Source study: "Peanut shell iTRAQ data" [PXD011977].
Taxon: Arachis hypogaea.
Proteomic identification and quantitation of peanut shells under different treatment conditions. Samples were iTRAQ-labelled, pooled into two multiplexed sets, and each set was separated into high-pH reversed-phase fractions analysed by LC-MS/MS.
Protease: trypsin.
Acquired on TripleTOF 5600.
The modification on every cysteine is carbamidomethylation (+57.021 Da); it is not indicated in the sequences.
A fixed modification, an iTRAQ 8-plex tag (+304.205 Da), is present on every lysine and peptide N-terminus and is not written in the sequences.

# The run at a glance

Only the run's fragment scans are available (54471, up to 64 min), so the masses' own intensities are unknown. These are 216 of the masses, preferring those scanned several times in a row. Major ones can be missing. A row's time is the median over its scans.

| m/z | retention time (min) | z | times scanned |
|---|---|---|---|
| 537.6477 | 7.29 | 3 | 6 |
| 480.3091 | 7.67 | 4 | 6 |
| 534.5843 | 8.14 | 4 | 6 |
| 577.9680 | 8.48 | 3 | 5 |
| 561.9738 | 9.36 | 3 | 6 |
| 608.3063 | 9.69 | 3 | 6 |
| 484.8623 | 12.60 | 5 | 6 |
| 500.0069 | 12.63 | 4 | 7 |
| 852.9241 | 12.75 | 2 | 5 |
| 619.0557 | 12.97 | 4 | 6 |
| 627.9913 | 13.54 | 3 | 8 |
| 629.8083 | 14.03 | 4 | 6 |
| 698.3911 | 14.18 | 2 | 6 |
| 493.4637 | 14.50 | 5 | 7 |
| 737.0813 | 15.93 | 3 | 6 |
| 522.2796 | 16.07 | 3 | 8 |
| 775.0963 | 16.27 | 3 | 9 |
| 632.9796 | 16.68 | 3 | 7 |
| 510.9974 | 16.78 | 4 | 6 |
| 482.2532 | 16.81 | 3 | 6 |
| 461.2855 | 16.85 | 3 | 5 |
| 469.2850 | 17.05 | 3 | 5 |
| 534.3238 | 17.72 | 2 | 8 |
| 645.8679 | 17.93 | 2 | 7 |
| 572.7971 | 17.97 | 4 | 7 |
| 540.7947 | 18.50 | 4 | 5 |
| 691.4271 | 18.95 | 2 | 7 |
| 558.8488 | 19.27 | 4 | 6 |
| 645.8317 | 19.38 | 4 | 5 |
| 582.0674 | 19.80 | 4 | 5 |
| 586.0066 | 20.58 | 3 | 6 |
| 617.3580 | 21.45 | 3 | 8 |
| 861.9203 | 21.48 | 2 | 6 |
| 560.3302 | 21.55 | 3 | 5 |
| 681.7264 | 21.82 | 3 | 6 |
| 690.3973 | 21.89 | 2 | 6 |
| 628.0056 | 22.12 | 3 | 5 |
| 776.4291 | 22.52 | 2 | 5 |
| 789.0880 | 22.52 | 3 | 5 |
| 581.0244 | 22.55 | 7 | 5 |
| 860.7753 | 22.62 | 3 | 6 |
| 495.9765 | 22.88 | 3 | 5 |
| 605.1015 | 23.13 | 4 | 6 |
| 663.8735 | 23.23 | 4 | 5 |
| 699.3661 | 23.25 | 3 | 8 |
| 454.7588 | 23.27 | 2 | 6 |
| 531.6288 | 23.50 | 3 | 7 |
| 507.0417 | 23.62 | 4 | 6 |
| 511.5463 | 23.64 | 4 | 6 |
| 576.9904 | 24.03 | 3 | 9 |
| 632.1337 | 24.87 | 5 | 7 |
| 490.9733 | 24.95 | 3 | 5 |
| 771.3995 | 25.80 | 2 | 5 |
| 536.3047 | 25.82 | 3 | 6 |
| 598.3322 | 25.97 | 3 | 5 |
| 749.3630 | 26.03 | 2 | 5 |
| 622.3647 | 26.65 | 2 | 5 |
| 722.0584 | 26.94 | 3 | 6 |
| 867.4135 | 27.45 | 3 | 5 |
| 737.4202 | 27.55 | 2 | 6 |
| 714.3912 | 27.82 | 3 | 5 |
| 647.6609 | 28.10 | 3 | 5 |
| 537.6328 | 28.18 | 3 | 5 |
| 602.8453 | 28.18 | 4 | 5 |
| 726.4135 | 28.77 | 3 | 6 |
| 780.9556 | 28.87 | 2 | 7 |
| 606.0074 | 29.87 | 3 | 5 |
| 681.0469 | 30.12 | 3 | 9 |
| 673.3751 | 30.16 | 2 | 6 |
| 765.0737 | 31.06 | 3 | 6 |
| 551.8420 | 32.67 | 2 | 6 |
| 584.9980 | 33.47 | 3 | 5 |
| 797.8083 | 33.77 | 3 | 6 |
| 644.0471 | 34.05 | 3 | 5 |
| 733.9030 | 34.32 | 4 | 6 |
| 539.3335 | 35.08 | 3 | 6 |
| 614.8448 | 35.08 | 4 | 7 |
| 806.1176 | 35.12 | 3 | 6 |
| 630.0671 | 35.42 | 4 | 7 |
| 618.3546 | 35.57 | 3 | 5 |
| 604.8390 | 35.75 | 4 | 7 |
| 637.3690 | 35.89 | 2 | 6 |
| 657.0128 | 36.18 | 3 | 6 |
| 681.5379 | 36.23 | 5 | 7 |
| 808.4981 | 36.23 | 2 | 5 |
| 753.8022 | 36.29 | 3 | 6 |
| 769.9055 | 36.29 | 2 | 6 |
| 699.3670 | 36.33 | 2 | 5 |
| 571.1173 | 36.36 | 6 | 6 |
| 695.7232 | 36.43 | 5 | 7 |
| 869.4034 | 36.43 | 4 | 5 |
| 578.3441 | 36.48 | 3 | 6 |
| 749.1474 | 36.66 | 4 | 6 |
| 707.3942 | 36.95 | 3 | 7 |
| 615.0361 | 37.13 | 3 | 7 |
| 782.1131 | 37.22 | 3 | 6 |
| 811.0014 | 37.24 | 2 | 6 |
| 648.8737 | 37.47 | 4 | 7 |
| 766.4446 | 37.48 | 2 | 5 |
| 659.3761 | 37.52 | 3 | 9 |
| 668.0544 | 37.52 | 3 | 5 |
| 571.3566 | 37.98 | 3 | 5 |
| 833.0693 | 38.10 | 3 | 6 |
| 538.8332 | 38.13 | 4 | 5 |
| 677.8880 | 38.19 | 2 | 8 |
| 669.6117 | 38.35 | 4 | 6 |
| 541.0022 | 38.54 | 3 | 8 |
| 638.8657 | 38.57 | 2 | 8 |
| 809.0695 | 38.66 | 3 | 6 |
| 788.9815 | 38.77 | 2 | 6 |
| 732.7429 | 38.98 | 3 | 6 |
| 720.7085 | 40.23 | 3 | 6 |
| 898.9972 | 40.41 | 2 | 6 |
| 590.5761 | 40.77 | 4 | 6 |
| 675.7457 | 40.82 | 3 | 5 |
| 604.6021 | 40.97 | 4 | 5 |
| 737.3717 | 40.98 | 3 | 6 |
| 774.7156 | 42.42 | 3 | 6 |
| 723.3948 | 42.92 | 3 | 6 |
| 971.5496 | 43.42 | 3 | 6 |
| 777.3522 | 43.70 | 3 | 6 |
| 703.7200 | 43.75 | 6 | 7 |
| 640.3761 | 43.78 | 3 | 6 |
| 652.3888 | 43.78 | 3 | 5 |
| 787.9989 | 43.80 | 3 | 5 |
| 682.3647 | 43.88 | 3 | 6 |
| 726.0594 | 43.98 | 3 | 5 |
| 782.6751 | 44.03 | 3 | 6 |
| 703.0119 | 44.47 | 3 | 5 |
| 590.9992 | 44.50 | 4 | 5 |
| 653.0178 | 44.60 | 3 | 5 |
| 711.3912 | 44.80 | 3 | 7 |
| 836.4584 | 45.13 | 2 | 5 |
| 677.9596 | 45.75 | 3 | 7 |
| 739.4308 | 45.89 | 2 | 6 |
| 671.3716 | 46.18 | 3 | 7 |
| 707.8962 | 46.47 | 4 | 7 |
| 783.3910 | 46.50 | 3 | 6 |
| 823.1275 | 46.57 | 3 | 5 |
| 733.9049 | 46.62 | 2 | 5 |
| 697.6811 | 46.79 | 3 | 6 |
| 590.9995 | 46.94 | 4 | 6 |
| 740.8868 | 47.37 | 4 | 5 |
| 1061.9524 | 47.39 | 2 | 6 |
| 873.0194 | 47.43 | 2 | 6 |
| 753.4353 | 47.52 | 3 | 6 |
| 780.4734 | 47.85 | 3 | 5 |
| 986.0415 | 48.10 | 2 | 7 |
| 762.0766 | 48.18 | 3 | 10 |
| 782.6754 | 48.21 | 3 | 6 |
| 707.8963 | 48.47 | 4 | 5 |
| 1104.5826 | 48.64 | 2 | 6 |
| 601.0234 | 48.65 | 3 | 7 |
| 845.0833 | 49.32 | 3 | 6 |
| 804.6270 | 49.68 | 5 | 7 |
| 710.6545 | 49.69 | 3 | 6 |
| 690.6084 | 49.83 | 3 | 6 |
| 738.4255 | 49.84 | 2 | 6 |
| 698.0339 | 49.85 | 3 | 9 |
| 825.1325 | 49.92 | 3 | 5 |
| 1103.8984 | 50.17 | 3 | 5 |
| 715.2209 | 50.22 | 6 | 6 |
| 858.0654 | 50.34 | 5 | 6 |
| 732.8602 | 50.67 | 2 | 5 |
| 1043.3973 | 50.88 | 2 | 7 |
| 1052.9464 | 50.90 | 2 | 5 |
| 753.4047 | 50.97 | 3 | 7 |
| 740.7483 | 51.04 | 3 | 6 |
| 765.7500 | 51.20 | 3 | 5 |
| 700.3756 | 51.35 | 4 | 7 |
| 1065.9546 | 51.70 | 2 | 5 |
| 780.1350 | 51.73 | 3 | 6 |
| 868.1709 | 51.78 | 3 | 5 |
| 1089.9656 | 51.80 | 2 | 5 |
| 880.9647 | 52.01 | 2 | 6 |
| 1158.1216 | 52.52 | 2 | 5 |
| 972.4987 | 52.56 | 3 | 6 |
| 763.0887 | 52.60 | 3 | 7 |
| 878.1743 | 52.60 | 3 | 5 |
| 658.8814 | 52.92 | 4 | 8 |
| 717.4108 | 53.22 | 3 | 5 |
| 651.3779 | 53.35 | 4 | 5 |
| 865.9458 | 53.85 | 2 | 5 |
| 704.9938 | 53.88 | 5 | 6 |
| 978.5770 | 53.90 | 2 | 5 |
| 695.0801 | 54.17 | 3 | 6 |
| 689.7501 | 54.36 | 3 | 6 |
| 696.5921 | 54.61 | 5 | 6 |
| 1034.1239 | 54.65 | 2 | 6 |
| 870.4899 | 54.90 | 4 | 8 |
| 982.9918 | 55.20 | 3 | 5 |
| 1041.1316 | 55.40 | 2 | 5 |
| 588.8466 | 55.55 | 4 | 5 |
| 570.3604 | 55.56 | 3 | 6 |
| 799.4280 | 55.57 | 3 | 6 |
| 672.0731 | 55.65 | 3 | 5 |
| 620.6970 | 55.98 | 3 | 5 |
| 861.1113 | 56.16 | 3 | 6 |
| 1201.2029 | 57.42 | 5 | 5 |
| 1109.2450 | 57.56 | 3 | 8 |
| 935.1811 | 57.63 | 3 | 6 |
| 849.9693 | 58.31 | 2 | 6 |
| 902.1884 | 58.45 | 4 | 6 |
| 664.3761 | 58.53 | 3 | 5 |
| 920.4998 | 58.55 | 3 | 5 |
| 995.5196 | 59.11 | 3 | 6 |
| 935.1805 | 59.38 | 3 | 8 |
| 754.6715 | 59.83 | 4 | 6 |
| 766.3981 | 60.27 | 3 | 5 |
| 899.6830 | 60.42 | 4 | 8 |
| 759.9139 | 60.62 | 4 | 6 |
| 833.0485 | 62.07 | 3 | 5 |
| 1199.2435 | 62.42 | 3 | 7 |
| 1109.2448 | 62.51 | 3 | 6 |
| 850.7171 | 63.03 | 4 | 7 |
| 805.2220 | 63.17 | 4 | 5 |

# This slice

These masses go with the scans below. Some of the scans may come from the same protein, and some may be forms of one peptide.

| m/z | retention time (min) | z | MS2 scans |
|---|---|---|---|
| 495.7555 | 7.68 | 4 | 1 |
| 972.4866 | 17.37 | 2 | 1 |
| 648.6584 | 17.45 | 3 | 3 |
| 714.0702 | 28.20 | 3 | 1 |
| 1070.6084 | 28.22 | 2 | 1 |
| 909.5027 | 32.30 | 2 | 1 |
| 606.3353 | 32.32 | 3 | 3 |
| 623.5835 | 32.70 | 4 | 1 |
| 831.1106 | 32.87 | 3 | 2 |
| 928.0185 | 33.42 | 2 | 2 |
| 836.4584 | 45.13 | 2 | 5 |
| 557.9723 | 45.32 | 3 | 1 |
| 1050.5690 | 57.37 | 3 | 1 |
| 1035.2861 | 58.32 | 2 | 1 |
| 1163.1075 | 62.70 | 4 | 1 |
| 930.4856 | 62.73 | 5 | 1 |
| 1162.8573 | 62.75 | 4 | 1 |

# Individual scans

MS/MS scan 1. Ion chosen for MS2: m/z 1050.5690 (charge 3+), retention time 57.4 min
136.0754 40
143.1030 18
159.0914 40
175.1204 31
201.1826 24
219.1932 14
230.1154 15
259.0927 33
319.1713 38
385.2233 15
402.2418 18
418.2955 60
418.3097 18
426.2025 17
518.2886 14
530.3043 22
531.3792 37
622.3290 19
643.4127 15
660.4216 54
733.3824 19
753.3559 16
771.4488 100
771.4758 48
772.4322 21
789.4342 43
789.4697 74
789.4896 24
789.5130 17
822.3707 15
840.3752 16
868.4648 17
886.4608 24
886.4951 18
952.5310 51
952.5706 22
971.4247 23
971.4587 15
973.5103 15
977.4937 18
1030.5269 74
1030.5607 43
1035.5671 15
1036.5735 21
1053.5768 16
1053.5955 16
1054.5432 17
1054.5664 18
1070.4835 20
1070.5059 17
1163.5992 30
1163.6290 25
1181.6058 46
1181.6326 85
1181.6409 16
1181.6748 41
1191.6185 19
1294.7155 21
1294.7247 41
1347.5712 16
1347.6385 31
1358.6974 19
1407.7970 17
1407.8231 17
Peptide: LLEEYTQILVVNADNVGSN(+0.98)QLQNIR selected as M+1
Conf.: favoured, 80%
Other candidates: LLEEYTQILVVN(+0.98)ADNVGSN(+0.98)QLQNIR (outside chance, 5%)
Either deamidation, or the instrument picked a heavier isotope.
Protein: 60S acidic ribosomal protein P0 (Ahy_B07g087898, A0A444YD77)
Fragment ions (first sequence):
136.0754 40 imm Y
143.1030 18 unassigned
159.0914 40 unassigned
175.1204 31 y1
201.1826 24 unassigned
219.1932 14 unassigned
230.1154 15 int. TQ
259.0927 33 int. EE
319.1713 38 unassigned
385.2233 15 y3-17
402.2418 18 y3
418.2955 60 b1
418.3097 18 unassigned
426.2025 17 unassigned
518.2886 14 unassigned
530.3043 22 y4
531.3792 37 b2
622.3290 19 y11^2
643.4127 15 unassigned
660.4216 54 b3
733.3824 19 unassigned
753.3559 16 unassigned
771.4488 100 y6
771.4758 48 unassigned
772.4322 21 unassigned
789.4342 43 unassigned
789.4697 74 b4
789.4896 24 unassigned
789.5130 17 unassigned
822.3707 15 unassigned
840.3752 16 unassigned
868.4648 17 unassigned
886.4608 24 y7
886.4951 18 unassigned
952.5310 51 b5
952.5706 22 unassigned
971.4247 23 unassigned
971.4587 15 unassigned
973.5103 15 y8
977.4937 18 unassigned
1030.5269 74 y9
1030.5607 43 unassigned
1035.5671 15 b6-18
1036.5735 21 b6-18+i
1053.5768 16 b6
1053.5955 16 unassigned
1054.5432 17 unassigned
1054.5664 18 unassigned
1070.4835 20 unassigned
1070.5059 17 unassigned
1163.5992 30 unassigned
1163.6290 25 b7-18
1181.6058 46 unassigned
1181.6326 85 b7
1181.6409 16 unassigned
1181.6748 41 unassigned
1191.6185 19 unassigned
1294.7155 21 b8
1294.7247 41 unassigned
1347.5712 16 unassigned
1347.6385 31 unassigned
1358.6974 19 unassigned
1407.7970 17 b9
1407.8231 17 unassigned

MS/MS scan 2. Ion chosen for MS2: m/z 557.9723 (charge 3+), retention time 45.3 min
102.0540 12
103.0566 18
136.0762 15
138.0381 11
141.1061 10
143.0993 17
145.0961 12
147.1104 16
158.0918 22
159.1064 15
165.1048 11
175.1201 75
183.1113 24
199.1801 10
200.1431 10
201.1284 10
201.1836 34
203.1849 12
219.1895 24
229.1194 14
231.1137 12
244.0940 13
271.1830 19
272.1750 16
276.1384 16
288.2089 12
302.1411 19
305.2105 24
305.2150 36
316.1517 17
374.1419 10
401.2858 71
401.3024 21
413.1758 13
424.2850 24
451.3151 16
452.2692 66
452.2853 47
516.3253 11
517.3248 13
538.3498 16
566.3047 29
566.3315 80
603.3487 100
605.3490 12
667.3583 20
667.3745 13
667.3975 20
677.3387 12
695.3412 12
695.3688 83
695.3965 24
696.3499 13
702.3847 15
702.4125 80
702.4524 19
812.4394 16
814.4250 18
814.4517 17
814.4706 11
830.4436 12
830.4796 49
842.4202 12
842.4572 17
Peptide: FNEFQVSDLLR
Conf.: secure, 99%
Protein: Glutamate decarboxylase (Ahy_A03g011260, A0A445DQ85)
Fragment ions:
102.0540 12 imm E
103.0566 18 unassigned
136.0762 15 unassigned
138.0381 11 unassigned
141.1061 10 unassigned
143.0993 17 unassigned
145.0961 12 unassigned
147.1104 16 unassigned
158.0918 22 y1-17
159.1064 15 unassigned
165.1048 11 unassigned
175.1201 75 y1
183.1113 24 unassigned
199.1801 10 unassigned
200.1431 10 unassigned
201.1284 10 unassigned
201.1836 34 unassigned
203.1849 12 unassigned
219.1895 24 unassigned
229.1194 14 int. DL
231.1137 12 unassigned
244.0940 13 int. NE
271.1830 19 unassigned
272.1750 16 unassigned
276.1384 16 unassigned
288.2089 12 unassigned
302.1411 19 unassigned
305.2105 24 unassigned
305.2150 36 cleaved tag
316.1517 17 int. SDL
374.1419 10 unassigned
401.2858 71 y3
401.3024 21 unassigned
413.1758 13 unassigned
424.2850 24 a1
451.3151 16 unassigned
452.2692 66 unassigned
452.2853 47 b1
516.3253 11 unassigned
517.3248 13 unassigned
538.3498 16 unassigned
566.3047 29 unassigned
566.3315 80 b2
603.3487 100 y5
605.3490 12 unassigned
667.3583 20 unassigned
667.3745 13 a3
667.3975 20 unassigned
677.3387 12 unassigned
695.3412 12 unassigned
695.3688 83 b3
695.3965 24 unassigned
696.3499 13 unassigned
702.3847 15 unassigned
702.4125 80 y6
702.4524 19 unassigned
812.4394 16 unassigned
814.4250 18 unassigned
814.4517 17 unassigned
814.4706 11 unassigned
830.4436 12 unassigned
830.4796 49 y7
842.4202 12 b4
842.4572 17 unassigned

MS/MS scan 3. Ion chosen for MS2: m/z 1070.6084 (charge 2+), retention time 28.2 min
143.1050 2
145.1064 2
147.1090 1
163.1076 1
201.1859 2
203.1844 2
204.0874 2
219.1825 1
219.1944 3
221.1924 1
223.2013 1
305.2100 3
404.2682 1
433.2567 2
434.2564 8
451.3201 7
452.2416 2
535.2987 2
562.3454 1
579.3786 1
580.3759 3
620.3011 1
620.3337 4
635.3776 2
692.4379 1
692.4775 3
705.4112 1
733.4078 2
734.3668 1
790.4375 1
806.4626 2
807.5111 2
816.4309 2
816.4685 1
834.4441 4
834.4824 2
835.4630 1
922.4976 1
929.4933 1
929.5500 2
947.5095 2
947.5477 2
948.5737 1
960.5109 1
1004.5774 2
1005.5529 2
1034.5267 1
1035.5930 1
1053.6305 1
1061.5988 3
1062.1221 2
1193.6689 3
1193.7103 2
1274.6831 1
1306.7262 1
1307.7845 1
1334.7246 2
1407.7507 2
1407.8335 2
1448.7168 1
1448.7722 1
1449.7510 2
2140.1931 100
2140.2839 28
Peptide: EGELTIGTIDDIQK
Conf.: secure, 99%
Protein: DNA damage-binding protein 1 (Ahy_A03g012983, A0A445DUK9)
Fragment ions:
143.1050 2 unassigned
145.1064 2 unassigned
147.1090 1 unassigned
163.1076 1 unassigned
201.1859 2 unassigned
203.1844 2 unassigned
204.0874 2 unassigned
219.1825 1 unassigned
219.1944 3 unassigned
221.1924 1 unassigned
223.2013 1 unassigned
305.2100 3 unassigned
404.2682 1 unassigned
433.2567 2 unassigned
434.2564 8 b1
451.3201 7 y1
452.2416 2 unassigned
535.2987 2 unassigned
562.3454 1 y2-17
579.3786 1 y2
580.3759 3 unassigned
620.3011 1 unassigned
620.3337 4 unassigned
635.3776 2 unassigned
692.4379 1 unassigned
692.4775 3 unassigned
705.4112 1 a4
733.4078 2 b4
734.3668 1 unassigned
790.4375 1 unassigned
806.4626 2 a5
807.5111 2 unassigned
816.4309 2 b5-18
816.4685 1 y12-18^2
834.4441 4 b5
834.4824 2 unassigned
835.4630 1 unassigned
922.4976 1 y5
929.4933 1 unassigned
929.5500 2 unassigned
947.5095 2 unassigned
947.5477 2 b6
948.5737 1 unassigned
960.5109 1 unassigned
1004.5774 2 unassigned
1005.5529 2 unassigned
1034.5267 1 unassigned
1035.5930 1 y6
1053.6305 1 unassigned
1061.5988 3 p-18^2
1062.1221 2 unassigned
1193.6689 3 y8
1193.7103 2 unassigned
1274.6831 1 unassigned
1306.7262 1 y9
1307.7845 1 unassigned
1334.7246 2 unassigned
1407.7507 2 unassigned
1407.8335 2 unassigned
1448.7168 1 b11
1448.7722 1 unassigned
1449.7510 2 unassigned
2140.1931 100 p
2140.2839 28 unassigned

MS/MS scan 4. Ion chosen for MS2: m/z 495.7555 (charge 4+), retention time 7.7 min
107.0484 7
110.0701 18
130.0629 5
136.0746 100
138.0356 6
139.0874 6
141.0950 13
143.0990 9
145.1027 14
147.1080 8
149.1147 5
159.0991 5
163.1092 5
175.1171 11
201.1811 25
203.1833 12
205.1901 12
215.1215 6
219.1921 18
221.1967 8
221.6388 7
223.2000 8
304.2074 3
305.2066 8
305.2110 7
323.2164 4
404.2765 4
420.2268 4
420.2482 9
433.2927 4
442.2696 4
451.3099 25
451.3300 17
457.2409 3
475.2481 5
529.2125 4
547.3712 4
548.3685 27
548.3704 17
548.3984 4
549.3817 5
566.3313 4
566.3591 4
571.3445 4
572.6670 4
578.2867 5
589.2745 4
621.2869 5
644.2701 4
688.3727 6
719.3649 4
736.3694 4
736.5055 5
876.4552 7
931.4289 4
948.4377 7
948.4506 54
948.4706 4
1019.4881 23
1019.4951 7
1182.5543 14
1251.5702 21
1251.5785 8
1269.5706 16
Peptide: DRCPDAYSYPK
Conf.: secure, 99%
Protein: Thaumatin-like protein (Ahy_B05g078971, A0A444Z8U9)
Fragment ions:
107.0484 7 unassigned
110.0701 18 unassigned
130.0629 5 unassigned
136.0746 100 imm Y
138.0356 6 unassigned
139.0874 6 unassigned
141.0950 13 unassigned
143.0990 9 unassigned
145.1027 14 unassigned
147.1080 8 unassigned
149.1147 5 unassigned
159.0991 5 unassigned
163.1092 5 unassigned
175.1171 11 unassigned
201.1811 25 unassigned
203.1833 12 unassigned
205.1901 12 unassigned
215.1215 6 unassigned
219.1921 18 unassigned
221.1967 8 unassigned
221.6388 7 unassigned
223.2000 8 unassigned
304.2074 3 unassigned
305.2066 8 unassigned
305.2110 7 cleaved tag
323.2164 4 unassigned
404.2765 4 unassigned
420.2268 4 unassigned
420.2482 9 unassigned
433.2927 4 unassigned
442.2696 4 unassigned
451.3099 25 unassigned
451.3300 17 unassigned
457.2409 3 unassigned
475.2481 5 unassigned
529.2125 4 unassigned
547.3712 4 unassigned
548.3685 27 unassigned
548.3704 17 y2
548.3984 4 unassigned
549.3817 5 unassigned
566.3313 4 unassigned
566.3591 4 unassigned
571.3445 4 unassigned
572.6670 4 unassigned
578.2867 5 unassigned
589.2745 4 unassigned
621.2869 5 unassigned
644.2701 4 unassigned
688.3727 6 unassigned
719.3649 4 unassigned
736.3694 4 b3
736.5055 5 unassigned
876.4552 7 unassigned
931.4289 4 b5-17
948.4377 7 unassigned
948.4506 54 b5
948.4706 4 unassigned
1019.4881 23 b6
1019.4951 7 unassigned
1182.5543 14 b7
1251.5702 21 b8-18
1251.5785 8 unassigned
1269.5706 16 b8

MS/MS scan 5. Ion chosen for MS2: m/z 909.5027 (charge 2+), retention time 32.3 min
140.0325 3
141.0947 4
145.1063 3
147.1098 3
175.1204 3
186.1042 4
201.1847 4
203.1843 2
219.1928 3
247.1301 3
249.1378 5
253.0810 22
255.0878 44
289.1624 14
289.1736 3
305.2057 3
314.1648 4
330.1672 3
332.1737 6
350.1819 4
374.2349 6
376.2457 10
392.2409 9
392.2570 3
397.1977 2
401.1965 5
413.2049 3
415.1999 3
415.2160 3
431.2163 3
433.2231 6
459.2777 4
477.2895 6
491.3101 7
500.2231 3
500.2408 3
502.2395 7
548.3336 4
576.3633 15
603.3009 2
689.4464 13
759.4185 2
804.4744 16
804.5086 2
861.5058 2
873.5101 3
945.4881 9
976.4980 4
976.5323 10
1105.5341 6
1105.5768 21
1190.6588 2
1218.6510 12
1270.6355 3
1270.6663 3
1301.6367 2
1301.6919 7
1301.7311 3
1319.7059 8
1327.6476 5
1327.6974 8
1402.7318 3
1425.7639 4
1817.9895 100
Peptide: SVGPNIPSMILDNR selected as M+1
Conf.: uncertain, 40%
Other candidates: SVGPN(+0.98)IPSMILDNR (outside chance, 35%)
Either deamidation, or the instrument picked a heavier isotope.
Protein: Glycosyltransferase (Ahy_B04g073560, A0A444ZQR5), if the peptide is right
Fragment ions (first sequence):
140.0325 3 unassigned
141.0947 4 unassigned
145.1063 3 unassigned
147.1098 3 unassigned
175.1204 3 y1
186.1042 4 unassigned
201.1847 4 unassigned
203.1843 2 unassigned
219.1928 3 unassigned
247.1301 3 unassigned
249.1378 5 unassigned
253.0810 22 unassigned
255.0878 44 unassigned
289.1624 14 y2
289.1736 3 unassigned
305.2057 3 unassigned
314.1648 4 unassigned
330.1672 3 unassigned
332.1737 6 unassigned
350.1819 4 unassigned
374.2349 6 unassigned
376.2457 10 unassigned
392.2409 9 b1
392.2570 3 unassigned
397.1977 2 unassigned
401.1965 5 unassigned
413.2049 3 unassigned
415.1999 3 unassigned
415.2160 3 unassigned
431.2163 3 unassigned
433.2231 6 unassigned
459.2777 4 unassigned
477.2895 6 unassigned
491.3101 7 b2
500.2231 3 unassigned
500.2408 3 y4-17
502.2395 7 unassigned
548.3336 4 b3
576.3633 15 unassigned
603.3009 2 unassigned
689.4464 13 unassigned
759.4185 2 b5
804.4744 16 unassigned
804.5086 2 unassigned
861.5058 2 unassigned
873.5101 3 unassigned
945.4881 9 y8
976.4980 4 unassigned
976.5323 10 unassigned
1105.5341 6 unassigned
1105.5768 21 unassigned
1190.6588 2 unassigned
1218.6510 12 unassigned
1270.6355 3 unassigned
1270.6663 3 unassigned
1301.6367 2 unassigned
1301.6919 7 unassigned
1301.7311 3 unassigned
1319.7059 8 unassigned
1327.6476 5 unassigned
1327.6974 8 unassigned
1402.7318 3 unassigned
1425.7639 4 y13
1817.9895 100 unassigned

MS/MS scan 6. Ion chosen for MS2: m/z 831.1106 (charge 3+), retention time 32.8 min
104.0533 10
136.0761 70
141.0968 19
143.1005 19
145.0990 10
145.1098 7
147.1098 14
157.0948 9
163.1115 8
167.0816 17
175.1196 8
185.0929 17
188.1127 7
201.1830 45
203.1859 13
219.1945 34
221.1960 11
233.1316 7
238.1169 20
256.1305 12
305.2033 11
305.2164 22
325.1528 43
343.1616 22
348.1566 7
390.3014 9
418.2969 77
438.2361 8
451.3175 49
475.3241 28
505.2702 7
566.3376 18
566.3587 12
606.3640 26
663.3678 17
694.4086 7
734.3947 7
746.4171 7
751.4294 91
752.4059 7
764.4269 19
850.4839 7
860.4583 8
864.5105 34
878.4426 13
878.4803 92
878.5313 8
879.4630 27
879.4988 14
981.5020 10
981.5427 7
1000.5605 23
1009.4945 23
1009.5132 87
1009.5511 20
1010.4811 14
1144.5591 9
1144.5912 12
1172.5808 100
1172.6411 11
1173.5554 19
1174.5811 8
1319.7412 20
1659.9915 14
Peptide: LGMGTNMYPSSALLGQDK
Conf.: uncertain, 45%
Other candidates: LGMGTNMYPSASLLGQDK (uncertain, 40%)
The evidence is split between these peptides.
Fragment ions (first sequence):
104.0533 10 imm M
136.0761 70 imm Y
141.0968 19 unassigned
143.1005 19 unassigned
145.0990 10 unassigned
145.1098 7 unassigned
147.1098 14 unassigned
157.0948 9 unassigned
163.1115 8 unassigned
167.0816 17 int. PS-18
175.1196 8 unassigned
185.0929 17 int. PS
188.1127 7 unassigned
201.1830 45 unassigned
203.1859 13 unassigned
219.1945 34 unassigned
221.1960 11 unassigned
233.1316 7 unassigned
238.1169 20 unassigned
256.1305 12 unassigned
305.2033 11 unassigned
305.2164 22 unassigned
325.1528 43 unassigned
343.1616 22 int. PSSA
348.1566 7 int. YPS
390.3014 9 a1
418.2969 77 b1
438.2361 8 unassigned
451.3175 49 y1
475.3241 28 b2
505.2702 7 unassigned
566.3376 18 y2
566.3587 12 unassigned
606.3640 26 b3
663.3678 17 b4
694.4086 7 y3
734.3947 7 y4-17
746.4171 7 b5-18
751.4294 91 y4
752.4059 7 unassigned
764.4269 19 b5
850.4839 7 unassigned
860.4583 8 b6-18
864.5105 34 y5
878.4426 13 unassigned
878.4803 92 b6
878.5313 8 unassigned
879.4630 27 unassigned
879.4988 14 unassigned
981.5020 10 unassigned
981.5427 7 unassigned
1000.5605 23 unassigned
1009.4945 23 unassigned
1009.5132 87 b7
1009.5511 20 unassigned
1010.4811 14 unassigned
1144.5591 9 unassigned
1144.5912 12 unassigned
1172.5808 100 b8
1172.6411 11 unassigned
1173.5554 19 unassigned
1174.5811 8 unassigned
1319.7412 20 y10
1659.9915 14 unassigned

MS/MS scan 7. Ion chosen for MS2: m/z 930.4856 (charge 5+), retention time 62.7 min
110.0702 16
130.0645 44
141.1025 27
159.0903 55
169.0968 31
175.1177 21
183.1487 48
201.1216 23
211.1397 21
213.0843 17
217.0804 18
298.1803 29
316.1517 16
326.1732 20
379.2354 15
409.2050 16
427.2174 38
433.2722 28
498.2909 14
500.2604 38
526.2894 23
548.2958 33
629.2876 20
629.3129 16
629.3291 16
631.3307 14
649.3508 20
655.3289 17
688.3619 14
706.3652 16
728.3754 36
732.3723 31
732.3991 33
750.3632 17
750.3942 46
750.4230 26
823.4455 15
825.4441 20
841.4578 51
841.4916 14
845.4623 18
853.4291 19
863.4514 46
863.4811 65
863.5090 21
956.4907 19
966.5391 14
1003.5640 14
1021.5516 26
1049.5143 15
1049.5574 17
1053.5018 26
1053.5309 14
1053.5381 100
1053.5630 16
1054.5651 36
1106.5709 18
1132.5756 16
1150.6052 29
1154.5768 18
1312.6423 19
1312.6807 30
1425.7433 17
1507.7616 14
Peptide: QDTTLWTPAPLSEVEPAAESLFHIAVDISATPDLVESHTR
Conf.: probable, 90%
Protein: FAD-binding FR-type domain-containing protein (Ahy_A09g042124, A0A445BET8)
Fragment ions:
110.0702 16 imm H
130.0645 44 unassigned
141.1025 27 int. PA-28
159.0903 55 imm W
169.0968 31 int. PA
175.1177 21 y1
183.1487 48 unassigned
201.1216 23 int. LS
211.1397 21 unassigned
213.0843 17 unassigned
217.0804 18 int. DT
298.1803 29 unassigned
316.1517 16 int. SEV
326.1732 20 int. VEP
379.2354 15 int. PAPL
409.2050 16 y11^3
427.2174 38 int. PLSE
433.2722 28 b1
498.2909 14 unassigned
500.2604 38 y4
526.2894 23 int. PLSEV
548.2958 33 b2
629.2876 20 y5
629.3129 16 unassigned
629.3291 16 unassigned
631.3307 14 b3-18
649.3508 20 b3
655.3289 17 int. PLSEVE
688.3619 14 unassigned
706.3652 16 unassigned
728.3754 36 y6
732.3723 31 b4-18
732.3991 33 unassigned
750.3632 17 unassigned
750.3942 46 b4
750.4230 26 unassigned
823.4455 15 y7-18
825.4441 20 unassigned
841.4578 51 y7
841.4916 14 unassigned
845.4623 18 b5-18
853.4291 19 unassigned
863.4514 46 unassigned
863.4811 65 b5
863.5090 21 unassigned
956.4907 19 y8
966.5391 14 unassigned
1003.5640 14 unassigned
1021.5516 26 unassigned
1049.5143 15 unassigned
1049.5574 17 b6
1053.5018 26 unassigned
1053.5309 14 y9
1053.5381 100 unassigned
1053.5630 16 unassigned
1054.5651 36 unassigned
1106.5709 18 unassigned
1132.5756 16 b7-18
1150.6052 29 b7
1154.5768 18 y10
1312.6423 19 y12
1312.6807 30 unassigned
1425.7433 17 y13
1507.7616 14 unassigned

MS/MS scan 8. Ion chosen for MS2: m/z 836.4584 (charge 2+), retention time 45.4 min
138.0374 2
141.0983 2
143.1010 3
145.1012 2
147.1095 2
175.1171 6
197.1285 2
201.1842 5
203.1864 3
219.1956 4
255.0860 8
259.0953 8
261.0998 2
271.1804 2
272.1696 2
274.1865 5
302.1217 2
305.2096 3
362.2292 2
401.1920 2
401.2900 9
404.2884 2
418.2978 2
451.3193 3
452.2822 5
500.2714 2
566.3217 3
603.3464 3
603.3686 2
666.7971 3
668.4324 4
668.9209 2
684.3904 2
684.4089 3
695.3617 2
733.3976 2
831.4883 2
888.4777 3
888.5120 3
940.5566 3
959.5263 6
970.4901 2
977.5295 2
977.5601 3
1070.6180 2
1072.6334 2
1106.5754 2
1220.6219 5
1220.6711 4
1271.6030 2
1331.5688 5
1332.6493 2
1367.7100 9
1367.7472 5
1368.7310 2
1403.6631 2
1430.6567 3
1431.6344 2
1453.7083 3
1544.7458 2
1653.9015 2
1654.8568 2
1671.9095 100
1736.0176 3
Same neutral mass as scan 2, at another charge and at about the same time. The peaks in common include scan 2's b1, b2, b3, y1, y3 and y5.
Peptide: FNEFQVSDLLR
Conf.: secure, 99%
Protein: Glutamate decarboxylase (Ahy_A03g011260, A0A445DQ85)
Fragment ions:
138.0374 2 unassigned
141.0983 2 unassigned
143.1010 3 unassigned
145.1012 2 unassigned
147.1095 2 unassigned
175.1171 6 y1
197.1285 2 unassigned
201.1842 5 unassigned
203.1864 3 unassigned
219.1956 4 unassigned
255.0860 8 unassigned
259.0953 8 unassigned
261.0998 2 unassigned
271.1804 2 y2-17
272.1696 2 unassigned
274.1865 5 unassigned
302.1217 2 unassigned
305.2096 3 cleaved tag
362.2292 2 unassigned
401.1920 2 unassigned
401.2900 9 y3
404.2884 2 unassigned
418.2978 2 unassigned
451.3193 3 unassigned
452.2822 5 b1
500.2714 2 unassigned
566.3217 3 b2
603.3464 3 y5
603.3686 2 unassigned
666.7971 3 unassigned
668.4324 4 unassigned
668.9209 2 unassigned
684.3904 2 unassigned
684.4089 3 y6-18
695.3617 2 b3
733.3976 2 unassigned
831.4883 2 unassigned
888.4777 3 unassigned
888.5120 3 unassigned
940.5566 3 unassigned
959.5263 6 y8-18
970.4901 2 b5
977.5295 2 y8
977.5601 3 unassigned
1070.6180 2 unassigned
1072.6334 2 unassigned
1106.5754 2 y9
1220.6219 5 y10
1220.6711 4 unassigned
1271.6030 2 b8
1331.5688 5 unassigned
1332.6493 2 unassigned
1367.7100 9 unassigned
1367.7472 5 unassigned
1368.7310 2 unassigned
1403.6631 2 unassigned
1430.6567 3 unassigned
1431.6344 2 unassigned
1453.7083 3 unassigned
1544.7458 2 unassigned
1653.9015 2 unassigned
1654.8568 2 unassigned
1671.9095 100 unassigned
1736.0176 3 unassigned

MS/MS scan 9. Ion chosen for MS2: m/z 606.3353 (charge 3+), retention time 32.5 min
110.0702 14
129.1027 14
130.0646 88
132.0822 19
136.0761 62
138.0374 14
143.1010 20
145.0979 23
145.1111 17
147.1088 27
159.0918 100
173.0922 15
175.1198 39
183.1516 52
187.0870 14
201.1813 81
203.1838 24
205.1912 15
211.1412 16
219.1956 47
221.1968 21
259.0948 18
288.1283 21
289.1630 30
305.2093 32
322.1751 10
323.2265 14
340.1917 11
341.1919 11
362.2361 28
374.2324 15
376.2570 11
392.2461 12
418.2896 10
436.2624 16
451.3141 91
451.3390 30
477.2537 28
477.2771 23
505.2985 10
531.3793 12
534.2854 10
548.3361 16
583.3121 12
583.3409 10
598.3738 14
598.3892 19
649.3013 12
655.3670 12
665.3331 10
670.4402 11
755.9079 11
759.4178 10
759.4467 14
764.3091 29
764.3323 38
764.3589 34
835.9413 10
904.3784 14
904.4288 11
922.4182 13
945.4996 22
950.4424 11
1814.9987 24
Peptide: SVGPNIPSMILDNR
Conf.: probable, 90%
Protein: Glycosyltransferase (Ahy_B04g073560, A0A444ZQR5)
Fragment ions:
110.0702 14 unassigned
129.1027 14 unassigned
130.0646 88 unassigned
132.0822 19 unassigned
136.0761 62 unassigned
138.0374 14 unassigned
143.1010 20 unassigned
145.0979 23 unassigned
145.1111 17 unassigned
147.1088 27 unassigned
159.0918 100 unassigned
173.0922 15 unassigned
175.1198 39 y1
183.1516 52 unassigned
187.0870 14 unassigned
201.1813 81 unassigned
203.1838 24 unassigned
205.1912 15 unassigned
211.1412 16 unassigned
219.1956 47 unassigned
221.1968 21 unassigned
259.0948 18 unassigned
288.1283 21 unassigned
289.1630 30 y2
305.2093 32 unassigned
322.1751 10 unassigned
323.2265 14 unassigned
340.1917 11 unassigned
341.1919 11 unassigned
362.2361 28 unassigned
374.2324 15 unassigned
376.2570 11 unassigned
392.2461 12 b1
418.2896 10 unassigned
436.2624 16 unassigned
451.3141 91 unassigned
451.3390 30 unassigned
477.2537 28 unassigned
477.2771 23 unassigned
505.2985 10 unassigned
531.3793 12 unassigned
534.2854 10 unassigned
548.3361 16 b3
583.3121 12 unassigned
583.3409 10 unassigned
598.3738 14 unassigned
598.3892 19 unassigned
649.3013 12 unassigned
655.3670 12 unassigned
665.3331 10 unassigned
670.4402 11 unassigned
755.9079 11 unassigned
759.4178 10 unassigned
759.4467 14 unassigned
764.3091 29 unassigned
764.3323 38 unassigned
764.3589 34 unassigned
835.9413 10 unassigned
904.3784 14 unassigned
904.4288 11 unassigned
922.4182 13 unassigned
945.4996 22 unassigned
950.4424 11 unassigned
1814.9987 24 unassigned

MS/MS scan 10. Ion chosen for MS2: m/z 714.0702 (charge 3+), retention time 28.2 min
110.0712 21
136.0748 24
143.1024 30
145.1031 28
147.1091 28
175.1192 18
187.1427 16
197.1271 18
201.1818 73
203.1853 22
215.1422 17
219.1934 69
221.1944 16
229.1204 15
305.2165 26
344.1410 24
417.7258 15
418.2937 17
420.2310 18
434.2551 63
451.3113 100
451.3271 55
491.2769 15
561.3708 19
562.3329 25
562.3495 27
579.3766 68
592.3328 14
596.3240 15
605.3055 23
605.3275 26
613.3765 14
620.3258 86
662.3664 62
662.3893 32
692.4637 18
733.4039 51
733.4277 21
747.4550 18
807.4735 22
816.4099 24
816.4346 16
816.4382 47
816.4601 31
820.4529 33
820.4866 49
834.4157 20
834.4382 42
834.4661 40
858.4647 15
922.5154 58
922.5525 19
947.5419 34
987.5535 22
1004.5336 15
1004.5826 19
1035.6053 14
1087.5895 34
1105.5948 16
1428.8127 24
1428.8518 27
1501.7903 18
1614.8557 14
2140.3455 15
The same neutral mass as scan 3, in a different charge state and at about the same time. The peaks in common include scan 3's b1, b4, b5, b6, y1, y2, y5 and y6.
Peptide: EGELTIGTIDDIQK
Conf.: secure, 99%
Protein: DNA damage-binding protein 1 (Ahy_A03g012983, A0A445DUK9)
Fragment ions:
110.0712 21 unassigned
136.0748 24 unassigned
143.1024 30 unassigned
145.1031 28 unassigned
147.1091 28 unassigned
175.1192 18 unassigned
187.1427 16 unassigned
197.1271 18 unassigned
201.1818 73 unassigned
203.1853 22 unassigned
215.1422 17 unassigned
219.1934 69 unassigned
221.1944 16 unassigned
229.1204 15 unassigned
305.2165 26 unassigned
344.1410 24 unassigned
417.7258 15 unassigned
418.2937 17 unassigned
420.2310 18 unassigned
434.2551 63 b1
451.3113 100 y1
451.3271 55 unassigned
491.2769 15 b2
561.3708 19 unassigned
562.3329 25 unassigned
562.3495 27 y2-17
579.3766 68 y2
592.3328 14 a3
596.3240 15 unassigned
605.3055 23 unassigned
605.3275 26 unassigned
613.3765 14 unassigned
620.3258 86 b3
662.3664 62 unassigned
662.3893 32 unassigned
692.4637 18 y3
733.4039 51 b4
733.4277 21 unassigned
747.4550 18 unassigned
807.4735 22 y4
816.4099 24 unassigned
816.4346 16 unassigned
816.4382 47 b5-18
816.4601 31 y12-18^2
820.4529 33 unassigned
820.4866 49 unassigned
834.4157 20 unassigned
834.4382 42 b5
834.4661 40 unassigned
858.4647 15 unassigned
922.5154 58 y5
922.5525 19 unassigned
947.5419 34 b6
987.5535 22 unassigned
1004.5336 15 unassigned
1004.5826 19 unassigned
1035.6053 14 y6
1087.5895 34 b8-18
1105.5948 16 b8
1428.8127 24 unassigned
1428.8518 27 unassigned
1501.7903 18 unassigned
1614.8557 14 unassigned
2140.3455 15 unassigned

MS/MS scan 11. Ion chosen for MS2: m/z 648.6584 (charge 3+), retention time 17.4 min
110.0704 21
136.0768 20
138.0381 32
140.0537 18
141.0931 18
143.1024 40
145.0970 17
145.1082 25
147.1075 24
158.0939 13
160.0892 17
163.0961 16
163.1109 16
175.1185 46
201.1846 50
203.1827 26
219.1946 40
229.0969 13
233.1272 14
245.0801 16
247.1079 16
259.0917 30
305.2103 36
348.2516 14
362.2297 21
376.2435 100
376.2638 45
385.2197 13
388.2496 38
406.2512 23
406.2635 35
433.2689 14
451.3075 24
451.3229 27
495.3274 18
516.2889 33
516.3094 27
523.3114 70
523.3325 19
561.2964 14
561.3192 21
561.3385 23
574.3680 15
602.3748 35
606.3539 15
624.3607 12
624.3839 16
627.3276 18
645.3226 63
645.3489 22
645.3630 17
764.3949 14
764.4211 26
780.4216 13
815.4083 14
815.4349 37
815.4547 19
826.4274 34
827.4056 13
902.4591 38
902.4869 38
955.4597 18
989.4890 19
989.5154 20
Peptide: AFTSDESSGLENNIR
Conf.: secure, 99%
Protein: isoamylase (Ahy_A07g033472, A0A445C9C7)
Fragment ions:
110.0704 21 unassigned
136.0768 20 unassigned
138.0381 32 unassigned
140.0537 18 unassigned
141.0931 18 unassigned
143.1024 40 unassigned
145.0970 17 unassigned
145.1082 25 unassigned
147.1075 24 unassigned
158.0939 13 y1-17
160.0892 17 unassigned
163.0961 16 unassigned
163.1109 16 unassigned
175.1185 46 y1
201.1846 50 unassigned
203.1827 26 unassigned
219.1946 40 unassigned
229.0969 13 unassigned
233.1272 14 unassigned
245.0801 16 unassigned
247.1079 16 unassigned
259.0917 30 unassigned
305.2103 36 cleaved tag
348.2516 14 a1
362.2297 21 unassigned
376.2435 100 b1
376.2638 45 unassigned
385.2197 13 y3-17
388.2496 38 unassigned
406.2512 23 unassigned
406.2635 35 unassigned
433.2689 14 unassigned
451.3075 24 unassigned
451.3229 27 unassigned
495.3274 18 a2
516.2889 33 y4
516.3094 27 unassigned
523.3114 70 b2
523.3325 19 unassigned
561.2964 14 unassigned
561.3192 21 unassigned
561.3385 23 unassigned
574.3680 15 unassigned
602.3748 35 unassigned
606.3539 15 b3-18
624.3607 12 b3
624.3839 16 unassigned
627.3276 18 y5-18
645.3226 63 y5
645.3489 22 unassigned
645.3630 17 unassigned
764.3949 14 unassigned
764.4211 26 unassigned
780.4216 13 unassigned
815.4083 14 unassigned
815.4349 37 y7
815.4547 19 unassigned
826.4274 34 b5
827.4056 13 unassigned
902.4591 38 y8
902.4869 38 unassigned
955.4597 18 b6
989.4890 19 y9
989.5154 20 unassigned

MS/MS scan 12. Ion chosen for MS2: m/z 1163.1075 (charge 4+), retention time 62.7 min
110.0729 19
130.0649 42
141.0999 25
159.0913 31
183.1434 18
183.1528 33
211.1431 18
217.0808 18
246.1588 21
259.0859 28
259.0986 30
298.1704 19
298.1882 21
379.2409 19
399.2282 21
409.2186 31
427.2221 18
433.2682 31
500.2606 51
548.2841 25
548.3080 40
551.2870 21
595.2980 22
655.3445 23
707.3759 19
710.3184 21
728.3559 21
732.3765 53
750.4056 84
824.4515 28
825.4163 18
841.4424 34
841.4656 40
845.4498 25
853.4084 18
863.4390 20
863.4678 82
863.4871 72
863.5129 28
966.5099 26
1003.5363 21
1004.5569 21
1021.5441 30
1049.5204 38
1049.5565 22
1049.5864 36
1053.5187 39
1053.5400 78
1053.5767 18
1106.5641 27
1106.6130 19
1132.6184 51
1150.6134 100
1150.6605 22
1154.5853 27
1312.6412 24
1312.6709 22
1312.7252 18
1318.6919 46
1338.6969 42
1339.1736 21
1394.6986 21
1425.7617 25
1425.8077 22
Peptide: QDTTLWTPAPLSEVEPAAESLFHIAVDISATPDLVESHTR selected as M+1
Conf.: probable, 90%
Protein: FAD-binding FR-type domain-containing protein (Ahy_A09g042124, A0A445BET8)
Fragment ions:
110.0729 19 imm H
130.0649 42 unassigned
141.0999 25 unassigned
159.0913 31 imm W
183.1434 18 unassigned
183.1528 33 unassigned
211.1431 18 unassigned
217.0808 18 unassigned
246.1588 21 unassigned
259.0859 28 unassigned
259.0986 30 unassigned
298.1704 19 unassigned
298.1882 21 unassigned
379.2409 19 unassigned
399.2282 21 int. IAVD
409.2186 31 y11^3
427.2221 18 int. PLSE
433.2682 31 b1
500.2606 51 y4
548.2841 25 unassigned
548.3080 40 b2
551.2870 21 unassigned
595.2980 22 unassigned
655.3445 23 unassigned
707.3759 19 unassigned
710.3184 21 unassigned
728.3559 21 y6
732.3765 53 b4-18
750.4056 84 b4
824.4515 28 unassigned
825.4163 18 unassigned
841.4424 34 y7
841.4656 40 unassigned
845.4498 25 unassigned
853.4084 18 unassigned
863.4390 20 unassigned
863.4678 82 unassigned
863.4871 72 b5
863.5129 28 unassigned
966.5099 26 unassigned
1003.5363 21 unassigned
1004.5569 21 unassigned
1021.5441 30 unassigned
1049.5204 38 unassigned
1049.5565 22 b6
1049.5864 36 unassigned
1053.5187 39 unassigned
1053.5400 78 y9
1053.5767 18 unassigned
1106.5641 27 unassigned
1106.6130 19 unassigned
1132.6184 51 b7-18
1150.6134 100 b7
1150.6605 22 unassigned
1154.5853 27 y10
1312.6412 24 y12
1312.6709 22 unassigned
1312.7252 18 unassigned
1318.6919 46 b9
1338.6969 42 y25^2
1339.1736 21 unassigned
1394.6986 21 y26-17^2
1425.7617 25 y13
1425.8077 22 unassigned

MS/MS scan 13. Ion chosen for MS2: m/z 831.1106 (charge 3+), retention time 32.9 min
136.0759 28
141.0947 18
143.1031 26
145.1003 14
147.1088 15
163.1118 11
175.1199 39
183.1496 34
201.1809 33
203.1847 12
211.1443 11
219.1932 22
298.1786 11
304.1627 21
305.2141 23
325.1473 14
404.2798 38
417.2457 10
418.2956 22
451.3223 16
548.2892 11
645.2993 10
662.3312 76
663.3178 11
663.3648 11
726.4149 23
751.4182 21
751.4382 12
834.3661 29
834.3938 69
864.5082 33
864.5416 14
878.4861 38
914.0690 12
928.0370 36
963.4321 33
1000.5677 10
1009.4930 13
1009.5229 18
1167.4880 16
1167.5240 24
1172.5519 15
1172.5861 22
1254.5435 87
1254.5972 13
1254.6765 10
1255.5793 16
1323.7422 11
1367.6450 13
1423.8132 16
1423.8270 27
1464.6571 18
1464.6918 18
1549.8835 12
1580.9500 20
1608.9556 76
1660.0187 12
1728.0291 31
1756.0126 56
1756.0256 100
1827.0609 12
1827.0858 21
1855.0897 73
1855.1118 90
Peptide: LGMGTNMYPSSALLGQDK
Conf.: uncertain, 40%
Other candidates: LGMGTNMYPSASLLGQDK (outside chance, 35%)
The evidence is split between these peptides.
Fragment ions (first sequence):
136.0759 28 imm Y
141.0947 18 unassigned
143.1031 26 unassigned
145.1003 14 unassigned
147.1088 15 unassigned
163.1118 11 unassigned
175.1199 39 unassigned
183.1496 34 unassigned
201.1809 33 unassigned
203.1847 12 unassigned
211.1443 11 unassigned
219.1932 22 unassigned
298.1786 11 unassigned
304.1627 21 unassigned
305.2141 23 cleaved tag
325.1473 14 unassigned
404.2798 38 unassigned
417.2457 10 unassigned
418.2956 22 b1
451.3223 16 y1
548.2892 11 unassigned
645.2993 10 unassigned
662.3312 76 unassigned
663.3178 11 unassigned
663.3648 11 unassigned
726.4149 23 unassigned
751.4182 21 y4
751.4382 12 unassigned
834.3661 29 unassigned
834.3938 69 unassigned
864.5082 33 y5
864.5416 14 unassigned
878.4861 38 b6
914.0690 12 unassigned
928.0370 36 unassigned
963.4321 33 unassigned
1000.5677 10 unassigned
1009.4930 13 unassigned
1009.5229 18 b7
1167.4880 16 unassigned
1167.5240 24 unassigned
1172.5519 15 unassigned
1172.5861 22 b8
1254.5435 87 unassigned
1254.5972 13 unassigned
1254.6765 10 unassigned
1255.5793 16 unassigned
1323.7422 11 unassigned
1367.6450 13 unassigned
1423.8132 16 unassigned
1423.8270 27 unassigned
1464.6571 18 unassigned
1464.6918 18 unassigned
1549.8835 12 unassigned
1580.9500 20 unassigned
1608.9556 76 unassigned
1660.0187 12 unassigned
1728.0291 31 unassigned
1756.0126 56 unassigned
1756.0256 100 unassigned
1827.0609 12 unassigned
1827.0858 21 unassigned
1855.0897 73 unassigned
1855.1118 90 unassigned

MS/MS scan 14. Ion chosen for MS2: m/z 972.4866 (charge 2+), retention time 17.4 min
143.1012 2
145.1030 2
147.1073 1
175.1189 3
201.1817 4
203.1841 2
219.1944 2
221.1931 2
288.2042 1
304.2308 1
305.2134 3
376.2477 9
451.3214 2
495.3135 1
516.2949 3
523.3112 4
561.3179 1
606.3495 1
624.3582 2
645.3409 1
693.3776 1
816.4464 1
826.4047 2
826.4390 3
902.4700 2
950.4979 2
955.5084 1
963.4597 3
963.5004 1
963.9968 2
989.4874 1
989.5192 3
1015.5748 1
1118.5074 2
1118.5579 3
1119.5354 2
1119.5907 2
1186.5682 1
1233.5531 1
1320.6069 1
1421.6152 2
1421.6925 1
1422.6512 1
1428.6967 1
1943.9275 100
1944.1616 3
Same neutral mass as scan 11, in a different charge state and at about the same time. Shared peaks include that scan's b1, b2, b3, b5, y1, y4, y8 and y9.
Peptide: AFTSDESSGLENNIR
Conf.: secure, 99%
Protein: isoamylase (Ahy_A07g033472, A0A445C9C7)
Fragment ions:
143.1012 2 unassigned
145.1030 2 unassigned
147.1073 1 unassigned
175.1189 3 y1
201.1817 4 unassigned
203.1841 2 unassigned
219.1944 2 unassigned
221.1931 2 unassigned
288.2042 1 y2
304.2308 1 unassigned
305.2134 3 cleaved tag
376.2477 9 b1
451.3214 2 unassigned
495.3135 1 a2
516.2949 3 y4
523.3112 4 b2
561.3179 1 unassigned
606.3495 1 b3-18
624.3582 2 b3
645.3409 1 y5
693.3776 1 b4-18
816.4464 1 unassigned
826.4047 2 unassigned
826.4390 3 b5
902.4700 2 y8
950.4979 2 unassigned
955.5084 1 unassigned
963.4597 3 p-18^2
963.5004 1 unassigned
963.9968 2 unassigned
989.4874 1 y9
989.5192 3 unassigned
1015.5748 1 unassigned
1118.5074 2 unassigned
1118.5579 3 y10
1119.5354 2 unassigned
1119.5907 2 unassigned
1186.5682 1 b9
1233.5531 1 y11
1320.6069 1 y12
1421.6152 2 unassigned
1421.6925 1 unassigned
1422.6512 1 unassigned
1428.6967 1 b11
1943.9275 100 unassigned
1944.1616 3 unassigned

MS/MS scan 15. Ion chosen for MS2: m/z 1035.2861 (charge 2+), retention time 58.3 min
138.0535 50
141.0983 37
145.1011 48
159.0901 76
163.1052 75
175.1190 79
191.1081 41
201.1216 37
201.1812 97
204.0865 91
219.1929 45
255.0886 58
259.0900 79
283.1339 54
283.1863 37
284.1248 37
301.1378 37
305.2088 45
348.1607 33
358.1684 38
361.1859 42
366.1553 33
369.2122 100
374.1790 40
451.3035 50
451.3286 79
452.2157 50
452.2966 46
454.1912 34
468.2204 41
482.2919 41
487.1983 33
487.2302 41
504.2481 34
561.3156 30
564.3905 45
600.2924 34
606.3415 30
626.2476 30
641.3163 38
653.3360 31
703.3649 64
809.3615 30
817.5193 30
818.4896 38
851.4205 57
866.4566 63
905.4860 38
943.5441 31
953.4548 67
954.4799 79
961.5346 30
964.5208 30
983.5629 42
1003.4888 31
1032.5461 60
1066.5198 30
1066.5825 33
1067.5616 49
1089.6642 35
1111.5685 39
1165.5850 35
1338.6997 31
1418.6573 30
Peptide: unidentified

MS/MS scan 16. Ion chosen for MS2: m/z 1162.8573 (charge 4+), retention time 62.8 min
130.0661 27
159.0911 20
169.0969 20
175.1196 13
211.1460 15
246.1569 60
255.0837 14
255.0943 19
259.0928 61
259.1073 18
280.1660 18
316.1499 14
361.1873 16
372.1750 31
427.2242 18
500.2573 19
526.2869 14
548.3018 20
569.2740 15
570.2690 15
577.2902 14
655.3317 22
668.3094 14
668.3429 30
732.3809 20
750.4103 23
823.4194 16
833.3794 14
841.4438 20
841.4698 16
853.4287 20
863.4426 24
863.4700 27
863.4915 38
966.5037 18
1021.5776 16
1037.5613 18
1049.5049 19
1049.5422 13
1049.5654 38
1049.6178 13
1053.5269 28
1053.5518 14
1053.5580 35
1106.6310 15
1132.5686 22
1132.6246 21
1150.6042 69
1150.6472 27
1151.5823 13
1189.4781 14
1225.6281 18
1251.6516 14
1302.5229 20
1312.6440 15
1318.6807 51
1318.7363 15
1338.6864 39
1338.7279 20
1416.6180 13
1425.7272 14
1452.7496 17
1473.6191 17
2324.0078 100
The same neutral mass as scan 7, at another charge and at about the same time. Recurring here: that scan's b6, b7, y1, y4, y7, y9, y12 and y13.
Peptide: QDTTLWTPAPLSEVEPAAESLFHIAVDISATPDLVESHTR
Conf.: probable, 90%
Protein: FAD-binding FR-type domain-containing protein (Ahy_A09g042124, A0A445BET8)
Fragment ions:
130.0661 27 unassigned
159.0911 20 imm W
169.0969 20 unassigned
175.1196 13 y1
211.1460 15 unassigned
246.1569 60 unassigned
255.0837 14 unassigned
255.0943 19 unassigned
259.0928 61 unassigned
259.1073 18 unassigned
280.1660 18 unassigned
316.1499 14 int. SEV
361.1873 16 unassigned
372.1750 31 unassigned
427.2242 18 unassigned
500.2573 19 y4
526.2869 14 int. PLSEV
548.3018 20 b2
569.2740 15 y10-17^2
570.2690 15 unassigned
577.2902 14 unassigned
655.3317 22 int. PLSEVE
668.3094 14 unassigned
668.3429 30 unassigned
732.3809 20 b4-18
750.4103 23 unassigned
823.4194 16 unassigned
833.3794 14 unassigned
841.4438 20 y7
841.4698 16 unassigned
853.4287 20 unassigned
863.4426 24 unassigned
863.4700 27 b5
863.4915 38 unassigned
966.5037 18 unassigned
1021.5776 16 unassigned
1037.5613 18 unassigned
1049.5049 19 unassigned
1049.5422 13 unassigned
1049.5654 38 b6
1049.6178 13 unassigned
1053.5269 28 y9
1053.5518 14 unassigned
1053.5580 35 unassigned
1106.6310 15 unassigned
1132.5686 22 unassigned
1132.6246 21 unassigned
1150.6042 69 b7
1150.6472 27 unassigned
1151.5823 13 unassigned
1189.4781 14 unassigned
1225.6281 18 y11
1251.6516 14 unassigned
1302.5229 20 unassigned
1312.6440 15 y12
1318.6807 51 b9
1318.7363 15 unassigned
1338.6864 39 y25^2
1338.7279 20 unassigned
1416.6180 13 unassigned
1425.7272 14 y13
1452.7496 17 y27^2
1473.6191 17 unassigned
2324.0078 100 unassigned

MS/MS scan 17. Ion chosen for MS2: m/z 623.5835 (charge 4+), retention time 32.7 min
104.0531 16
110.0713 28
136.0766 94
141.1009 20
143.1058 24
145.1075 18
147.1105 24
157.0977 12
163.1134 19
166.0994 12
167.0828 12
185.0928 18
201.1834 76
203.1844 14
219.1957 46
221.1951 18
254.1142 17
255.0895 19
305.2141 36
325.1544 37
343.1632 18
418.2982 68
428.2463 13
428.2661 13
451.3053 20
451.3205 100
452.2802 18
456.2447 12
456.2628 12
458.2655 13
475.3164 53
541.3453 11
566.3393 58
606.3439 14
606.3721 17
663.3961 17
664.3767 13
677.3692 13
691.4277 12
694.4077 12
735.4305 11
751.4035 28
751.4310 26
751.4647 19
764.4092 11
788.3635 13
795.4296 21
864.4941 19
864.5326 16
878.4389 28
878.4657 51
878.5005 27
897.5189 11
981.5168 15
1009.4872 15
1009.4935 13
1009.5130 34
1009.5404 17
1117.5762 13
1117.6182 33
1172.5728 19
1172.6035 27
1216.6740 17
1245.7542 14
Peptide: LGMGTNMYPSSALLGQDK
Conf.: uncertain, 45%
Other candidates: LGMGTNMYPSASLLGQDK (uncertain, 45%)
The evidence is split between these peptides.
Fragment ions (first sequence):
104.0531 16 imm M
110.0713 28 unassigned
136.0766 94 imm Y
141.1009 20 unassigned
143.1058 24 unassigned
145.1075 18 unassigned
147.1105 24 unassigned
157.0977 12 unassigned
163.1134 19 unassigned
166.0994 12 unassigned
167.0828 12 unassigned
185.0928 18 unassigned
201.1834 76 unassigned
203.1844 14 unassigned
219.1957 46 unassigned
221.1951 18 unassigned
254.1142 17 unassigned
255.0895 19 unassigned
305.2141 36 cleaved tag
325.1544 37 unassigned
343.1632 18 int. PSSA
418.2982 68 b1
428.2463 13 unassigned
428.2661 13 unassigned
451.3053 20 unassigned
451.3205 100 y1
452.2802 18 unassigned
456.2447 12 int. PSSAL
456.2628 12 unassigned
458.2655 13 unassigned
475.3164 53 b2
541.3453 11 unassigned
566.3393 58 y2
606.3439 14 unassigned
606.3721 17 unassigned
663.3961 17 unassigned
664.3767 13 unassigned
677.3692 13 y3-17
691.4277 12 unassigned
694.4077 12 y3
735.4305 11 unassigned
751.4035 28 unassigned
751.4310 26 y4
751.4647 19 unassigned
764.4092 11 unassigned
788.3635 13 unassigned
795.4296 21 unassigned
864.4941 19 y5
864.5326 16 unassigned
878.4389 28 unassigned
878.4657 51 b6
878.5005 27 unassigned
897.5189 11 unassigned
981.5168 15 a7
1009.4872 15 unassigned
1009.4935 13 unassigned
1009.5130 34 b7
1009.5404 17 unassigned
1117.5762 13 unassigned
1117.6182 33 unassigned
1172.5728 19 b8
1172.6035 27 unassigned
1216.6740 17 unassigned
1245.7542 14 unassigned

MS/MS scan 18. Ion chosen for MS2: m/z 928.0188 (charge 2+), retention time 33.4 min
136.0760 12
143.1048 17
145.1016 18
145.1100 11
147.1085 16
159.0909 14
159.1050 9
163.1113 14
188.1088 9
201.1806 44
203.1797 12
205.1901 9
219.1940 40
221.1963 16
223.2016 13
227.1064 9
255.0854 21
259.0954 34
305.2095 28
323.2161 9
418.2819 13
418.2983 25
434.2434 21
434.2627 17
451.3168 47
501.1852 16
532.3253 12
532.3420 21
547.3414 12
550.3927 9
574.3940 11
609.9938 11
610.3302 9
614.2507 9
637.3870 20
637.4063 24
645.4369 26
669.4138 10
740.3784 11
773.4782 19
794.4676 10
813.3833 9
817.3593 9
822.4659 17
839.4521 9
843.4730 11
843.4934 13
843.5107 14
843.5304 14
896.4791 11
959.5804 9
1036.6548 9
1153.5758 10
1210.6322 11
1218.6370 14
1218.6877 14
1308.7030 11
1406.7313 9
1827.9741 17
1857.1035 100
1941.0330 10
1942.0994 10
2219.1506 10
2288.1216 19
Peptide: LNIQWGSDWK
Conf.: secure, 99%
Protein: Nudix hydrolase 26 (DS421_19g662460, A0A6B9VE69)
Fragment ions:
136.0760 12 unassigned
143.1048 17 unassigned
145.1016 18 unassigned
145.1100 11 unassigned
147.1085 16 unassigned
159.0909 14 imm W
159.1050 9 unassigned
163.1113 14 unassigned
188.1088 9 unassigned
201.1806 44 unassigned
203.1797 12 unassigned
205.1901 9 unassigned
219.1940 40 unassigned
221.1963 16 unassigned
223.2016 13 unassigned
227.1064 9 unassigned
255.0854 21 unassigned
259.0954 34 unassigned
305.2095 28 unassigned
323.2161 9 unassigned
418.2819 13 unassigned
418.2983 25 b1
434.2434 21 unassigned
434.2627 17 unassigned
451.3168 47 y1
501.1852 16 unassigned
532.3253 12 unassigned
532.3420 21 b2
547.3414 12 unassigned
550.3927 9 unassigned
574.3940 11 unassigned
609.9938 11 unassigned
610.3302 9 unassigned
614.2507 9 unassigned
637.3870 20 unassigned
637.4063 24 y2
645.4369 26 unassigned
669.4138 10 unassigned
740.3784 11 unassigned
773.4782 19 b4
794.4676 10 unassigned
813.3833 9 unassigned
817.3593 9 unassigned
822.4659 17 unassigned
839.4521 9 y4
843.4730 11 unassigned
843.4934 13 unassigned
843.5107 14 unassigned
843.5304 14 unassigned
896.4791 11 y5
959.5804 9 b5
1036.6548 9 unassigned
1153.5758 10 unassigned
1210.6322 11 y7
1218.6370 14 b8
1218.6877 14 unassigned
1308.7030 11 unassigned
1406.7313 9 unassigned
1827.9741 17 unassigned
1857.1035 100 unassigned
1941.0330 10 unassigned
1942.0994 10 unassigned
2219.1506 10 unassigned
2288.1216 19 unassigned

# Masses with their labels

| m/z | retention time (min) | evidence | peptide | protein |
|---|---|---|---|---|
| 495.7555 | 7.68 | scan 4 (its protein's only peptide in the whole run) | DRCPDAYSYPK | Thaumatin-like protein (A0A444Z8U9) (rests on one peptide) |
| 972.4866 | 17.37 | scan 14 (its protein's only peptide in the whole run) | AFTSDESSGLENNIR | isoamylase (A0A445C9C7) (rests on one peptide) |
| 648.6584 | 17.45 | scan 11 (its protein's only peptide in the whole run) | AFTSDESSGLENNIR | isoamylase (A0A445C9C7) (rests on one peptide) |
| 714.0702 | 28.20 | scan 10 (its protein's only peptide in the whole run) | EGELTIGTIDDIQK | DNA damage-binding protein 1 (A0A445DUK9) (rests on one peptide) |
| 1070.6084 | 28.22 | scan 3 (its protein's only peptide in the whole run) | EGELTIGTIDDIQK | DNA damage-binding protein 1 (A0A445DUK9) (rests on one peptide) |
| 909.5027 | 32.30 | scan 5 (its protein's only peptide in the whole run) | SVGPNIPSMILDNR selected as M+1 (only a guess) | Glycosyltransferase (A0A444ZQR5), if the peptide is right (rests on one peptide) |
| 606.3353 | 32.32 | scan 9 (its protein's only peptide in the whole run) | SVGPNIPSMILDNR | Glycosyltransferase (A0A444ZQR5) (rests on one peptide) |
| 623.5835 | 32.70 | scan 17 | LGMGTNMYPSSALLGQDK (only a guess) | - |
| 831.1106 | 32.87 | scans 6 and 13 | LGMGTNMYPSSALLGQDK (only a guess) | - |
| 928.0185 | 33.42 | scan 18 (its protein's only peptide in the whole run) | LNIQWGSDWK | Nudix hydrolase 26 (A0A6B9VE69) (rests on one peptide) |
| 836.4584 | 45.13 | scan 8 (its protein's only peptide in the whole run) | FNEFQVSDLLR | Glutamate decarboxylase (A0A445DQ85) (rests on one peptide) |
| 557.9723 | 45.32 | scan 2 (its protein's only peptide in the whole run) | FNEFQVSDLLR | Glutamate decarboxylase (A0A445DQ85) (rests on one peptide) |
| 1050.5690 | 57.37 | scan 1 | LLEEYTQILVVNADNVGSN(+0.98)QLQNIR selected as M+1 (uncertain) | 60S acidic ribosomal protein P0 (A0A444YD77) |
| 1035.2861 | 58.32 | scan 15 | unknown | - |
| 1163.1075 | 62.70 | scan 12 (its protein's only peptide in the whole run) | QDTTLWTPAPLSEVEPAAESLFHIAVDISATPDLVESHTR selected as M+1 | FAD-binding FR-type domain-containing protein (A0A445BET8) (rests on one peptide) |
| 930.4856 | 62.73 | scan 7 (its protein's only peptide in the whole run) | QDTTLWTPAPLSEVEPAAESLFHIAVDISATPDLVESHTR | FAD-binding FR-type domain-containing protein (A0A445BET8) (rests on one peptide) |
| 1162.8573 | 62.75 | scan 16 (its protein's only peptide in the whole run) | QDTTLWTPAPLSEVEPAAESLFHIAVDISATPDLVESHTR | FAD-binding FR-type domain-containing protein (A0A445BET8) (rests on one peptide) |